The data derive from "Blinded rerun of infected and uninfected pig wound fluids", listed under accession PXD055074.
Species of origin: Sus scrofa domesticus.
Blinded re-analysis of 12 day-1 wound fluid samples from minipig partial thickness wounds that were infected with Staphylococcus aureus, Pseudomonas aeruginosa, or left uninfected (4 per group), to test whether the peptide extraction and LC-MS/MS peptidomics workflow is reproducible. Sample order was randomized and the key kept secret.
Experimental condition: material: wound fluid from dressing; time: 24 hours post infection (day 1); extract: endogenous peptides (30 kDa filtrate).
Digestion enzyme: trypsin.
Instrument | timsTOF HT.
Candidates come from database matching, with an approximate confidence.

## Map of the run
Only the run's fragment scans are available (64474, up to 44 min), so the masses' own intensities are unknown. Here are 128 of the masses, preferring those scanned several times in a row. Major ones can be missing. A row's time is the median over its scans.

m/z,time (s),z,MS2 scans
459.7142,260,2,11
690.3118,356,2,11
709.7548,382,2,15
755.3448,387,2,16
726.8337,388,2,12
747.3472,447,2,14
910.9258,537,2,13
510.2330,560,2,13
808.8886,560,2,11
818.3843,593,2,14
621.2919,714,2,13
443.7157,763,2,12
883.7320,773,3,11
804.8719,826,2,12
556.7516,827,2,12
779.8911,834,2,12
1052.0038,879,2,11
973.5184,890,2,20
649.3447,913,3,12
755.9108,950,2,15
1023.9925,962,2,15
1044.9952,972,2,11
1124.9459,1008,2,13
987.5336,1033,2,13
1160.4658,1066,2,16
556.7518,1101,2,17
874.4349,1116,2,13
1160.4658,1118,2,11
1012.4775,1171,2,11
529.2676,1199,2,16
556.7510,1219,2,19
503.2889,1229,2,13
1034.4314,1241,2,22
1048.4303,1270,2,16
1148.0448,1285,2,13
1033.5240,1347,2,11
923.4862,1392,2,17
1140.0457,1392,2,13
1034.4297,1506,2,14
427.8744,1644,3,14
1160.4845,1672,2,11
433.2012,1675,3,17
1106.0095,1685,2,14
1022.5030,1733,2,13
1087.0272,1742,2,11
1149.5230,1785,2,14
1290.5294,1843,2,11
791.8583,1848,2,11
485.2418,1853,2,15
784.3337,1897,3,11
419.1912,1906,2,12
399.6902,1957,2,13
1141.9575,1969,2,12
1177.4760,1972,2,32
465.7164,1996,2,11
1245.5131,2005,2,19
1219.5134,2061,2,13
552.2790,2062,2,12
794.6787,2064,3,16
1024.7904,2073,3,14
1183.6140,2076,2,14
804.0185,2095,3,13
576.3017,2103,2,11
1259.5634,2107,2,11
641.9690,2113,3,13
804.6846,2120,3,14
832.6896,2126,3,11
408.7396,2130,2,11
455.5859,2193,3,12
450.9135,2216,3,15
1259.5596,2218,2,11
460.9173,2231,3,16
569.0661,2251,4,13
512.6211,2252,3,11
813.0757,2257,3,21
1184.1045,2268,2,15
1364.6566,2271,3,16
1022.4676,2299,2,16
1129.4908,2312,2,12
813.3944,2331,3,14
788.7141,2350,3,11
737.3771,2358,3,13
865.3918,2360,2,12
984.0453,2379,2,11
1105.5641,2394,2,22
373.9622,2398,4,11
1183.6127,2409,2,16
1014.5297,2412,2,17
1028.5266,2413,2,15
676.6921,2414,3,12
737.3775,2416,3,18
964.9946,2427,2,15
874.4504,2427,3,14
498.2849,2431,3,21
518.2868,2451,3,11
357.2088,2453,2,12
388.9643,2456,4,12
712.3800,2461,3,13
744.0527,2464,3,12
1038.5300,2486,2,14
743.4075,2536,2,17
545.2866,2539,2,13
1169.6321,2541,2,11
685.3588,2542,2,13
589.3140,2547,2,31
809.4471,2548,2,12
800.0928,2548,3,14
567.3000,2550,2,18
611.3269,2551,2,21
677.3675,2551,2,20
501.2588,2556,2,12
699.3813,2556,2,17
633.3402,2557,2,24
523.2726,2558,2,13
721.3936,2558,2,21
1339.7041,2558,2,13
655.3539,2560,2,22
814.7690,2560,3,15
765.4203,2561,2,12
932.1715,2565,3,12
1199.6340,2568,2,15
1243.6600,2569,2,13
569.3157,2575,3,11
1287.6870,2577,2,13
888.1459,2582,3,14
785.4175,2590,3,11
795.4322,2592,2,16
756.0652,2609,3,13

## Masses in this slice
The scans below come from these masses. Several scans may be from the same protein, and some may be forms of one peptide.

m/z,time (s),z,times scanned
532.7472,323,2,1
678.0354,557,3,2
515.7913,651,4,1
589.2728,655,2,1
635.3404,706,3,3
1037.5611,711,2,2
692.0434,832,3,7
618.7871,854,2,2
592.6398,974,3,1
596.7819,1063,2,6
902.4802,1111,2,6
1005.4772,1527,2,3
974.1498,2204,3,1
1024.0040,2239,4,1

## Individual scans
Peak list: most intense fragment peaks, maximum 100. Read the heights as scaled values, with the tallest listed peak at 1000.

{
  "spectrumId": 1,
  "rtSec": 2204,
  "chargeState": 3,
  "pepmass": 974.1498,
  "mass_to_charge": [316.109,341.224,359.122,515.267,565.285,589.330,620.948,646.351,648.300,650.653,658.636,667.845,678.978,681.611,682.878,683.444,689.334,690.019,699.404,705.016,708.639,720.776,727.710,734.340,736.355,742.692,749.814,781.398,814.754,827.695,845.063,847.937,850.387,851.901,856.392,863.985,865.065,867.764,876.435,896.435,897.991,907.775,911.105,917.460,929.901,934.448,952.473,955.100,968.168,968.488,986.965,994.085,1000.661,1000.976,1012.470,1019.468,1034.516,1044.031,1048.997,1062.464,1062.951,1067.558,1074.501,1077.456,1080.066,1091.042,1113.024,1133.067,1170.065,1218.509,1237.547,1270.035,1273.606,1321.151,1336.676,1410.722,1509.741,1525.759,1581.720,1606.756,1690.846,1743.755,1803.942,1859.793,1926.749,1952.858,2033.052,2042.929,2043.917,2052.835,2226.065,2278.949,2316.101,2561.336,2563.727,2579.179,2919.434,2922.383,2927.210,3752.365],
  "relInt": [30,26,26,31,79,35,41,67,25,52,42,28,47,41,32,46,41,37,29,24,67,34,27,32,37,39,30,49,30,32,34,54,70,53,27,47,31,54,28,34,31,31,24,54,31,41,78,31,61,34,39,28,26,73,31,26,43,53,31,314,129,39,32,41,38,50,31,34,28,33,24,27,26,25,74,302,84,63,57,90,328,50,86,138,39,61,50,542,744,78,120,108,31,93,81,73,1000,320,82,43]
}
Fragment matches: -
Suggested sequence: no reliable match

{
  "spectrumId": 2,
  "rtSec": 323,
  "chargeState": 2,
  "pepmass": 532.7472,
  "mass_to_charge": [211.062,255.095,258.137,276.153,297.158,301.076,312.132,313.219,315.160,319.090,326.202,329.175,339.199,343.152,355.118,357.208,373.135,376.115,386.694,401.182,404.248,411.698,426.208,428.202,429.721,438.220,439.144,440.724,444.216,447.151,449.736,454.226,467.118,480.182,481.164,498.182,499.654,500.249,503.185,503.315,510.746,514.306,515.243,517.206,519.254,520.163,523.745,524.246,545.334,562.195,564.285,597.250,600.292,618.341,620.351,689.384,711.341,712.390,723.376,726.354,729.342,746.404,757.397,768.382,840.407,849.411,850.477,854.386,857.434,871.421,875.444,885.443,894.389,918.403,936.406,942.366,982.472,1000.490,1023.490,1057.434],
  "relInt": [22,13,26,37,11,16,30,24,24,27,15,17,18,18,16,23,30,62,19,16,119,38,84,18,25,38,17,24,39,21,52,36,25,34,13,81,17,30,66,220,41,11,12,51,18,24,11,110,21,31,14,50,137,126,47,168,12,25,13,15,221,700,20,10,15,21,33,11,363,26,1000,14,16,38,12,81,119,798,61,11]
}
Fragment matches:
mz,ion
875.44,y(8)
746.40,y(7)
857.43,y(8)-H2O
503.32,y(4)
689.38,y(6)
618.34,y(5)
404.25,y(3)
498.18,b(5)-CH4SO
376.12,b(3)
597.25,b(6)-CH4SO
438.22,y(8)++
276.15,y(2)
373.14,internal EGAD
319.09,b(2)
357.21,internal VKE
447.15,b(4)
339.20,internal VKE-H2O
255.10,b(2)-CH4SO
854.39,b(8)-CH4SO
523.75,p-H2O++
Suggested sequence: [+42.0106]-M[+15.9949]EGADVKEK, 0.99

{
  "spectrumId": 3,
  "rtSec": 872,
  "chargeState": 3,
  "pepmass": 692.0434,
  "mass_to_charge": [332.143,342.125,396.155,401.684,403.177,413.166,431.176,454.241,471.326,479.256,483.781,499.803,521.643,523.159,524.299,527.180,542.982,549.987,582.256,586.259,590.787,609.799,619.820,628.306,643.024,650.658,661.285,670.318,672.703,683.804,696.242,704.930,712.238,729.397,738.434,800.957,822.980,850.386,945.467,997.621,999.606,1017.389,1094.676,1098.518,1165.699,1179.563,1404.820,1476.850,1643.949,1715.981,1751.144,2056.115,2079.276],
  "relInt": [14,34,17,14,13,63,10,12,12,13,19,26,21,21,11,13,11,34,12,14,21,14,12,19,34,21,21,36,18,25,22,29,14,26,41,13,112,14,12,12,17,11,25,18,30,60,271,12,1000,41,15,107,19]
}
Fragment matches:
mz,ion
1643.95,y(17)
1404.82,y(14)
413.17,b(4)-H2O
738.43,y(15)++
342.13,b(3)-H2O
1165.70,y(11)
1094.68,y(10)
332.14,a(3)
471.33,y(4)
997.62,y(9)
431.18,b(4)
Suggested sequence: [+42.0106]-SETAPAAPAAAPPAEKTPVKK, 0.90

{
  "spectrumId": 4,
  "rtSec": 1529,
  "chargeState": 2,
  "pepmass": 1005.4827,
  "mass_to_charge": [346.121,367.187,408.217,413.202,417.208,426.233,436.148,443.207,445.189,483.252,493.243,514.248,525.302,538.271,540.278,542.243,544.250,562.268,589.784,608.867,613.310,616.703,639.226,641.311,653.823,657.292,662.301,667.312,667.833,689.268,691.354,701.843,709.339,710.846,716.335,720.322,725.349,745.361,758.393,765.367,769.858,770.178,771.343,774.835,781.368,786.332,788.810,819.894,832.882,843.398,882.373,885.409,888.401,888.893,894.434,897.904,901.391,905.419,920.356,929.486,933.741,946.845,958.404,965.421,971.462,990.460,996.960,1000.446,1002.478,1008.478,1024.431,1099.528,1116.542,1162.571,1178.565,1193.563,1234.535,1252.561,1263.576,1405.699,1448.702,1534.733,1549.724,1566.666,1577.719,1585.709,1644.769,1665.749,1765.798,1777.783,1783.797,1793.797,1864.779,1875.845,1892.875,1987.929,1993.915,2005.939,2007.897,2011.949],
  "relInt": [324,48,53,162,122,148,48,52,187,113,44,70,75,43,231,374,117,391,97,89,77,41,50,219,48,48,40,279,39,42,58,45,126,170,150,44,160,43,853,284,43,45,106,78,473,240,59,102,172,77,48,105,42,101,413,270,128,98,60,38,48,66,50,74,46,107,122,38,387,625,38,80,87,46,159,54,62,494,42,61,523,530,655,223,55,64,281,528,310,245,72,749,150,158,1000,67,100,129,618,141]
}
Fragment matches:
mz,ion
1892.88,b(19)
758.39,y(7)
1793.80,b(18)
1549.72,b(16)
1008.48,b(11)
1448.70,b(15)
1252.56,b(13)
894.43,b(10)
562.27,y(5)
1002.48,y(9)
542.24,internal PVTDE
346.12,internal TDE
1765.80,y(17)-NH3
540.28,b(7)
641.31,internal PVTDEV
445.19,internal VTDE
413.20,internal PVTD
1875.85,b(19)-NH3
426.23,b(5)
996.96,p-NH3++
483.25,b(6)
990.46,b(11)-H2O
905.42,y(8)
1116.54,y(10)
1234.54,b(13)-H2O
408.22,b(5)-H2O
443.21,y(4)-H2O
657.29,internal PM[+15.9949]PVTD
Suggested sequence: AGVPTGGPQENPM[+15.9949]PVTDEVV, 0.98

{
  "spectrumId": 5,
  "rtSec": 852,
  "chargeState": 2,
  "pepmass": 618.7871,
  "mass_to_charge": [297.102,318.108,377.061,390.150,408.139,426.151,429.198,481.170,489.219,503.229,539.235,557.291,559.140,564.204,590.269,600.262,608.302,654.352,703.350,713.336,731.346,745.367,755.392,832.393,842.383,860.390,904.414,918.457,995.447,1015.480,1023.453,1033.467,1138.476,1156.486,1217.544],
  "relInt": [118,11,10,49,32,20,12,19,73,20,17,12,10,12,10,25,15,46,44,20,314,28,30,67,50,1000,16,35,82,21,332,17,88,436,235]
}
Fragment matches: -
Suggested sequence: no reliable match

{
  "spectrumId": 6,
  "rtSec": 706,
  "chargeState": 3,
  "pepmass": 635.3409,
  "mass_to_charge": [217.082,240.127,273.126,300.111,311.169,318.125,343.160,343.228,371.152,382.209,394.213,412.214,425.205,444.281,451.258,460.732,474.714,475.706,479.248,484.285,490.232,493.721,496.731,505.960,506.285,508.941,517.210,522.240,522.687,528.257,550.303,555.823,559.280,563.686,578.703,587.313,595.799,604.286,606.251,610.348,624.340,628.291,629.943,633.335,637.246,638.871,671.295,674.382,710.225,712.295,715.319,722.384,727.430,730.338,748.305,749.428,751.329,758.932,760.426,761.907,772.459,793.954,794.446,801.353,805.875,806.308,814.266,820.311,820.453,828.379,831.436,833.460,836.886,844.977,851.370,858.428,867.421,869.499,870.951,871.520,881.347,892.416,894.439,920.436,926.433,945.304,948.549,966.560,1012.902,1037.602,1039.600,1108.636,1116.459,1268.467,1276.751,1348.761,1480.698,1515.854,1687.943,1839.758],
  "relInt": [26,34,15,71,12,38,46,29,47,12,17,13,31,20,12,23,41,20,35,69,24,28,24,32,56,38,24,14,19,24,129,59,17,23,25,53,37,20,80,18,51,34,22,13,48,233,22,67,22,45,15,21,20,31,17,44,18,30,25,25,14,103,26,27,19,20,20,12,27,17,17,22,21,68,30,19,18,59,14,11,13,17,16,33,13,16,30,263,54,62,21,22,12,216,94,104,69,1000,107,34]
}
Fragment matches:
mz,ion
1515.85,y(16)
966.56,y(9)
638.87,y(13)++
1687.94,y(18)
793.95,y(17)++
1276.75,y(13)
674.38,y(14)++
1037.60,y(10)
869.50,y(8)
624.34,internal PPAEKT
371.15,b(4)-H2O
749.43,y(16)-H2O++
318.13,b(3)
628.29,b(7)
920.44,b(11)-H2O
948.55,y(9)-H2O
343.23,y(3)
217.08,b(2)
1108.64,y(11)
444.28,y(4)
867.42,b(10)
772.46,y(7)
870.95,b(19)-NH3++
311.17,internal APAA
Suggested sequence: SETAPAAPAAAPPAEKTPVK, 0.99

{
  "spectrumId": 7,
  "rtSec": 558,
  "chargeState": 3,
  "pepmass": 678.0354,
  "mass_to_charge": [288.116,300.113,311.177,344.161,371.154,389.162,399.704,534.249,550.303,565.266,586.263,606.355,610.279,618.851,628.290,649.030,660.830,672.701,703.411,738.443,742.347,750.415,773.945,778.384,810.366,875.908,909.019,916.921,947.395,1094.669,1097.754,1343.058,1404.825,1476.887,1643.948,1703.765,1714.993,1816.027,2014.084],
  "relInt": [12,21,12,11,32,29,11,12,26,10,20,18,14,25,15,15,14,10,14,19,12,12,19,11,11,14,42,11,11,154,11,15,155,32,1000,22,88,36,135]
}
Against scan 3, this peptide measures about 42.02 Da lighter. Shared peaks include scan 3's y(10), y(14), y(15)++ and y(17). Moved by the same mass: that scan's b(4) to 389.16.
Fragment matches:
mz,ion
1643.95,y(17)
1404.83,y(14)
1094.67,y(10)
1714.99,y(18)
1816.03,y(19)
371.15,b(4)-H2O
389.16,b(4)
738.44,y(15)++
773.95,y(16)++
649.03,y(20)+++
628.29,b(7)
610.28,b(7)-H2O
778.38,b(9)-H2O
Suggested sequence: SETAPAAPAAAPPAEKTPVKK, 0.85

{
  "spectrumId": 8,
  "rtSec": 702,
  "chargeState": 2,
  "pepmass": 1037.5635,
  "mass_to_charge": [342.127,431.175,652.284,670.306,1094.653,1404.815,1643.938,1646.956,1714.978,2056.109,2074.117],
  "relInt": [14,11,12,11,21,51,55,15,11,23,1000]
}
The same neutral mass as scan 3, at another charge, but 3 min earlier. Shared peaks include scan 3's b(4), y(10), y(14) and y(17).
Fragment matches:
mz,ion
2074.12,p
1643.94,y(17)
1404.82,y(14)
1094.65,y(10)
342.13,b(3)-H2O
431.18,b(4)
1714.98,y(18)
670.31,b(7)
Suggested sequence: [+42.0106]-SETAPAAPAAAPPAEKTPVKK, 0.60

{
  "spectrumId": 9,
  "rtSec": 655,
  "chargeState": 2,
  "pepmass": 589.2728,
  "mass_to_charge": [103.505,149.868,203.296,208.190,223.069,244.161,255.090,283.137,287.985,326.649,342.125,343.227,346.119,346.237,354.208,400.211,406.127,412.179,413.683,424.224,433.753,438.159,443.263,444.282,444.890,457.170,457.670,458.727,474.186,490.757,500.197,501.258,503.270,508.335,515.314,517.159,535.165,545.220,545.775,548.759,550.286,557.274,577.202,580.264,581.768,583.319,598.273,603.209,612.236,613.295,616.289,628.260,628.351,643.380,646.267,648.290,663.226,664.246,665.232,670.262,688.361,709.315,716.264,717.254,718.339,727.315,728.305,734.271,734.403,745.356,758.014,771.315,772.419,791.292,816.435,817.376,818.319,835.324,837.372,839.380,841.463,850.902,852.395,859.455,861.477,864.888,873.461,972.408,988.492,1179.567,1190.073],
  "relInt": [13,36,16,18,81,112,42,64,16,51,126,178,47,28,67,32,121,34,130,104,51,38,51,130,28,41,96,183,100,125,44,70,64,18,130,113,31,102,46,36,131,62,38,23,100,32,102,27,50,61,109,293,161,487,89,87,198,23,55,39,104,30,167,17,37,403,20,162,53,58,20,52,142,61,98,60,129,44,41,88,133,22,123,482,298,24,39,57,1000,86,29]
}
Fragment matches:
mz,ion
988.49,y(9)
643.38,y(6)
859.46,y(8)
663.23,b(5)
716.26,b(6)-H2O
734.27,b(6)
772.42,y(7)
515.31,y(5)
444.28,y(4)
406.13,b(3)
517.16,b(4)-H2O
244.16,y(2)
474.19,internal ESEQ
557.27,p-CH4SO++
771.32,b(7)-CH4SO
835.32,b(7)
670.26,b(6)-CH4SO
535.17,b(4)
580.26,p-H2O++
Suggested sequence: [+42.0106]-M[+15.9949]ESEQATVPK, 0.99

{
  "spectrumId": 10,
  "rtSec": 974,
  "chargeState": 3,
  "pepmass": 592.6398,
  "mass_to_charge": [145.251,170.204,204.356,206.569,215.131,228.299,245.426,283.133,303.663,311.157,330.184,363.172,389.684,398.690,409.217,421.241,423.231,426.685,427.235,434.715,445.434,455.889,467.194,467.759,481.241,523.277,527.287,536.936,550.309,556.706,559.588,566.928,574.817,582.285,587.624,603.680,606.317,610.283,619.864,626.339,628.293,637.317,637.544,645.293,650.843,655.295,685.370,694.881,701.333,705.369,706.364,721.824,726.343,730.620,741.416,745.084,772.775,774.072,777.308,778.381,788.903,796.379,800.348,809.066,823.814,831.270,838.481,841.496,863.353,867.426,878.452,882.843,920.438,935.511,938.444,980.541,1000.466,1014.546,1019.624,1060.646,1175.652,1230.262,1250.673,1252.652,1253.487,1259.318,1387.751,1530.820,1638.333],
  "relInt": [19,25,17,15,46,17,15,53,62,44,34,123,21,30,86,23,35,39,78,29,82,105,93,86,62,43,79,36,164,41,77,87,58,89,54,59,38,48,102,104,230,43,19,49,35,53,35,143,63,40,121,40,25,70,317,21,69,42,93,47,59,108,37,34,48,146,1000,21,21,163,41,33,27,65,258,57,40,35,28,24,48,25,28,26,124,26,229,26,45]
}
Relative to scan 6, this peptide measures about 128.10 Da lighter. Shared peaks include that scan's b(7) and b(10). Shifted by that mass, divided by the ion's charge: scan 6's y(11) to 980.54 (y(10) here), y(13)++ to 574.82 (y(12)++ here), y(16) to 1387.75 (y(15) here).
Fragment matches:
mz,ion
838.48,y(8)
741.42,y(7)
938.44,b(11)
628.29,b(7)
1387.75,y(15)
867.43,b(10)
796.38,b(9)
626.34,y(6)-H2O
574.82,y(12)++
980.54,y(10)
610.28,b(7)-H2O
778.38,b(9)-H2O
685.37,y(15)-H2O++
920.44,b(11)-H2O
Suggested sequence: SETAPAAPAAAPPAEKTPV, 0.90

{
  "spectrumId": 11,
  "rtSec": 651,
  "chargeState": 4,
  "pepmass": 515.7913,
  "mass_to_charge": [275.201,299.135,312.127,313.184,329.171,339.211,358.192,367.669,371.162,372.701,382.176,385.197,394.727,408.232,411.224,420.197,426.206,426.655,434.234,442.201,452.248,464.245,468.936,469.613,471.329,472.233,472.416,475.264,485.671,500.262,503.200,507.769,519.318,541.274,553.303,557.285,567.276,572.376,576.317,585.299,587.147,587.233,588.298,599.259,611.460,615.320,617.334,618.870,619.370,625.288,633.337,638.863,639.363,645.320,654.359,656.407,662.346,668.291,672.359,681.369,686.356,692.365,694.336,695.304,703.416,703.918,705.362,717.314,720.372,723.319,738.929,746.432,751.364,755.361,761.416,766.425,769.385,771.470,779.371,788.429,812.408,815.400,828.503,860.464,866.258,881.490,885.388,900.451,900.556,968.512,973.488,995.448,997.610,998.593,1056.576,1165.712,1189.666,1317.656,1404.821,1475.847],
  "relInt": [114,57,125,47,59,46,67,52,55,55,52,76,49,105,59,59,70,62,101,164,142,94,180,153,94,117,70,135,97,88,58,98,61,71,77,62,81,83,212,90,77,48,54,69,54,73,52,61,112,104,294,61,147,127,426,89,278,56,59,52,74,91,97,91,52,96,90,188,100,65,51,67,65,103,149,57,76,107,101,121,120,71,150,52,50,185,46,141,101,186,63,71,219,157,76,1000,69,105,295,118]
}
Fragment matches:
mz,ion
1165.71,y(11)
1404.82,y(14)
997.61,y(9)
468.94,y(14)+++
1475.85,y(15)
900.56,y(8)
471.33,y(4)
585.30,b(6)
572.38,y(5)
567.28,b(6)-H2O
618.87,y(12)++
371.16,b(4)-H2O
Suggested sequence: SETAPVAPAAPAPAEKTPVKK, 0.90

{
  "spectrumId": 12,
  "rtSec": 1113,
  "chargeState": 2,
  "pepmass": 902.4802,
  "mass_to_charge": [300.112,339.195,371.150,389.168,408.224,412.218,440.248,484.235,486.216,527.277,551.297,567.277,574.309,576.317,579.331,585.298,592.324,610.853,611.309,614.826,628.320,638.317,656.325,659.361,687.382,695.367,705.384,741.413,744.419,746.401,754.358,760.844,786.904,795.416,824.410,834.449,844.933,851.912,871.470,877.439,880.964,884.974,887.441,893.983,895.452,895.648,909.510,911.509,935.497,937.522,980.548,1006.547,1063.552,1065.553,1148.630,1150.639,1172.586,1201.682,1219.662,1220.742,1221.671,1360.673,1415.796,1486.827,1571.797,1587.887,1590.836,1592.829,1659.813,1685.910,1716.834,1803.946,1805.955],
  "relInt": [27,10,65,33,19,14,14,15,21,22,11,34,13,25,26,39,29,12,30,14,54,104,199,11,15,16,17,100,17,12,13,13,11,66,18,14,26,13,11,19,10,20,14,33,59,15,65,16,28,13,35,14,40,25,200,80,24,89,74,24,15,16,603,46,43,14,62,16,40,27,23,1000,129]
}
Against scan 11, this peptide measures about 256.19 Da lighter. Recurring here: scan 11's b(6). Moved by the same mass: scan 11's y(9) to 741.41 (y(7) here), y(11) to 909.51 (y(9) here), y(14) to 1148.63 (y(12) here), y(15) to 1219.66 (y(13) here).
Fragment matches:
mz,ion
1803.95,p
1415.80,y(15)
1148.63,y(12)
656.33,b(7)
638.32,b(7)-H2O
741.41,y(7)
1219.66,y(13)
795.42,b(17)++
909.51,y(9)
371.15,b(4)-H2O
895.45,b(10)
1486.83,y(16)
1571.80,b(17)-H2O
1063.55,b(12)
585.30,b(6)
980.55,y(10)
567.28,b(6)-H2O
389.17,b(4)
486.22,b(5)
408.22,internal PAAPA
877.44,b(10)-H2O
824.41,b(9)
1360.67,b(15)
1587.89,y(17)
786.90,b(17)-NH3++
Suggested sequence: SETAPVAPAAPAPAEKTPV, 0.99

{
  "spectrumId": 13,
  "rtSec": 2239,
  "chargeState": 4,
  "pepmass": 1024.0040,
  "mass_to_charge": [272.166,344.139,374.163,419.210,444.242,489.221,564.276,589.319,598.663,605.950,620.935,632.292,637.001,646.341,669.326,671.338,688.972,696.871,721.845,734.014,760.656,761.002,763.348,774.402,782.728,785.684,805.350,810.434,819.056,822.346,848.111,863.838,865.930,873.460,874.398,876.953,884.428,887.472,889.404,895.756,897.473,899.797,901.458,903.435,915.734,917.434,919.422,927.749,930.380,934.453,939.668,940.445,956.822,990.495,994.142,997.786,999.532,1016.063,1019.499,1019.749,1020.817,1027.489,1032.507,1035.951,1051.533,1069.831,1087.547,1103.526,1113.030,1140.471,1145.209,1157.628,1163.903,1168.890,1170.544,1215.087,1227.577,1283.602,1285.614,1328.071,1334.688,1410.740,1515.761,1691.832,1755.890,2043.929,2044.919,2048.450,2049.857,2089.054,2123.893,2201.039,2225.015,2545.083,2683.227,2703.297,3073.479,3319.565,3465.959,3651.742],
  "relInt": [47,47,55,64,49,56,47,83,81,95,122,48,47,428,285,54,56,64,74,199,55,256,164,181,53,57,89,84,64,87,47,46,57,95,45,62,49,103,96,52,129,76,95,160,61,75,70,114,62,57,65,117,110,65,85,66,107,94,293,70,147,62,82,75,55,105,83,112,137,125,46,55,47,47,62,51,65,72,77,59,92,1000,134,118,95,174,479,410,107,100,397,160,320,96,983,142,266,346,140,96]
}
Fragment matches:
mz,ion
1410.74,y(13)
646.34,y(6)
3319.57,y(31)-NH3
1019.50,p-NH3++++
774.40,y(7)
903.44,b(10)
940.45,y(17)-H2O++
887.47,y(8)
589.32,y(5)
1019.75,p-NH3++++ isotope
696.87,y(13)-H2O++
419.21,y(3)
444.24,y(8)++
Suggested sequence: AETPGTGAAFGGRRALPPNTSNAEENDPPTVELQGGLM[+15.9949]PR isolated at M+1, 0.15; or AETPGTGAAFGGR[+0.9840]RALPPNTSNAEENDPPTVELQGGLM[+15.9949]PR, 0.15; or AETPGTGAAFGGRRALPPN[+0.9840]TSNAEENDPPTVELQGGLM[+15.9949]PR, 0.10; or AETPGTGAAFGGRRALPPNTSN[+0.9840]AEENDPPTVELQGGLM[+15.9949]PR, 0.10

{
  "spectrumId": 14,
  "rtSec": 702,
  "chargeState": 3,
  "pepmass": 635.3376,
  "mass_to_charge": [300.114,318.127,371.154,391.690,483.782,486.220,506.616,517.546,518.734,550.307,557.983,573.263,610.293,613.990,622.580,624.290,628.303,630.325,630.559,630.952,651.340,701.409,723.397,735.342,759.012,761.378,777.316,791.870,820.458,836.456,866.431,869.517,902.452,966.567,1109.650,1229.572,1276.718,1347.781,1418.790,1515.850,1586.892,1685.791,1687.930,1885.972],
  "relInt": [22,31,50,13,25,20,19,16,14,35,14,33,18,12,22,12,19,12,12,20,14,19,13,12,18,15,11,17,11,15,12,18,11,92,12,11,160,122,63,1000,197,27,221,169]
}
Same precursor as scan 6 and at about the same time. Recurring here: scan 6's b(3), b(7), y(8), y(9), y(16) and y(18).
Fragment matches:
mz,ion
1515.85,y(16)
1687.93,y(18)
1586.89,y(17)
1276.72,y(13)
1347.78,y(14)
966.57,y(9)
1418.79,y(15)
371.15,b(4)-H2O
318.13,b(3)
483.78,y(9)++
300.11,b(3)-H2O
486.22,b(5)
701.41,y(6)
628.30,b(7)
610.29,b(7)-H2O
869.52,y(8)
Suggested sequence: SETAPAAPAAAPPAEKTPVK, 0.90

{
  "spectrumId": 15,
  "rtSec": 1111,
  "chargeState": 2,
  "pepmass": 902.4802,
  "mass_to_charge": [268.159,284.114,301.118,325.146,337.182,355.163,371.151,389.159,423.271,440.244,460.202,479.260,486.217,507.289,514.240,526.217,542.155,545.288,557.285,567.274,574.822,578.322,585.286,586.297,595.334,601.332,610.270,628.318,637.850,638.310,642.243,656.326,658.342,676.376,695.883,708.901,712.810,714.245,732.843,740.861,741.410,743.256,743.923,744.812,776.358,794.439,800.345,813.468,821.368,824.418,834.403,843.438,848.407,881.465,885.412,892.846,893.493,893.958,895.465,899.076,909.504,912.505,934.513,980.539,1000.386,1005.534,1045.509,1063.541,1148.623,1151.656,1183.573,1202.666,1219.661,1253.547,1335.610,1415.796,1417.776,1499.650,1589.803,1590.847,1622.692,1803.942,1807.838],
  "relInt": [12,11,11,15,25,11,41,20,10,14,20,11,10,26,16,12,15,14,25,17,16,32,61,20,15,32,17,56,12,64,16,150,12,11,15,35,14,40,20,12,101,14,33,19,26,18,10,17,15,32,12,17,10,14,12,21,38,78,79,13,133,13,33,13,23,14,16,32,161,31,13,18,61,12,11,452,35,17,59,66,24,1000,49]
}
The same precursor as scan 12 and at about the same time. Shared peaks include that scan's b(10), b(12), y(7), y(9), y(10), y(12), y(13) and y(15).
Fragment matches:
mz,ion
1803.94,p
1415.80,y(15)
1148.62,y(12)
656.33,b(7)
909.50,y(9)
741.41,y(7)
895.47,b(10)
893.96,p-NH3++
638.31,b(7)-H2O
1219.66,y(13)
585.29,b(6)
1589.80,b(17)
371.15,b(4)-H2O
743.92,y(16)++
824.42,b(9)
1063.54,b(12)
601.33,y(13)-H2O++
507.29,internal PVAPAA
389.16,b(4)
794.44,y(17)++
567.27,b(6)-H2O
574.82,y(12)++
980.54,y(10)
486.22,b(5)
Suggested sequence: SETAPVAPAAPAPAEKTPV, 0.99

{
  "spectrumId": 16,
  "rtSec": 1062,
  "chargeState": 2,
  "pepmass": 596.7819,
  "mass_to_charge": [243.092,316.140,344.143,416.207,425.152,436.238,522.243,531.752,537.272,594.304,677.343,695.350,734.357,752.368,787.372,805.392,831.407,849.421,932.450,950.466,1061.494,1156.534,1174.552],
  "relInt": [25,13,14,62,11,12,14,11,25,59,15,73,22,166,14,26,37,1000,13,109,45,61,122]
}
Fragment matches:
mz,ion
849.42,y(9)
752.37,y(8)
950.47,y(10)
695.35,y(7)
416.21,y(9)-H2O++
594.30,y(6)
1061.49,y(11)-H2O
831.41,y(9)-H2O
537.27,y(5)
734.36,y(8)-H2O
677.34,y(7)-H2O
344.14,b(3)
932.45,y(10)-H2O
436.24,y(4)
531.75,y(11)-NH3++
Suggested sequence: [+42.0106]-AETPGTGTFGGR, 0.99

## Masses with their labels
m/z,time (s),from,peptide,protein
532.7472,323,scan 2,[+42.0106]-M[+15.9949]EGADVKEK,Large ribosomal subunit protein uL30 (A8YQT9)
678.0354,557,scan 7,SETAPAAPAAAPPAEKTPVKK,Histone H2B (A0A8W4FCQ5)
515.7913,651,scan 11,SETAPVAPAAPAPAEKTPVKK,a variant or close relative of Histone H2B (A0A8W4FCQ5)
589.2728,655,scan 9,[+42.0106]-M[+15.9949]ESEQATVPK,Z-DNA-binding protein 1 (A0A8D1YPB9)
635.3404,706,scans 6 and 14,SETAPAAPAAAPPAEKTPVK,Histone H2B (A0A8W4FCQ5)
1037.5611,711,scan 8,[+42.0106]-SETAPAAPAAAPPAEKTPVKK (uncertain),"Histone H2B (A0A8W4FCQ5), if the peptide is right"
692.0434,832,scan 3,[+42.0106]-SETAPAAPAAAPPAEKTPVKK,Histone H2B (A0A8W4FCQ5)
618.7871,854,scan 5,unknown,-
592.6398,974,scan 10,SETAPAAPAAAPPAEKTPV,Histone H2B (A0A8W4FCQ5)
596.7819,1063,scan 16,[+42.0106]-AETPGTGTFGGR,F13A1
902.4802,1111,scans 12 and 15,SETAPVAPAAPAPAEKTPV,a variant or close relative of Histone H2B (A0A8W4FCQ5)
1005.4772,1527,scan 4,AGVPTGGPQENPM[+15.9949]PVTDEVV,CYBA
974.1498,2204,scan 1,unknown,-
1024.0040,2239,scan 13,AETPGTGAAFGGRRALPPNTSNAEENDPPTVELQGGLM[+15.9949]PR isolated at M+1 (only a guess),"a variant or close relative of F13A1, if the peptide is right"

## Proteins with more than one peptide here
- Scans 3, 6, 7, 10, 11, 12, 14 and 15: 5 peptides of Histone H2B (A0A8W4FCQ5) or of its close relatives. Scan 8 may belong here too.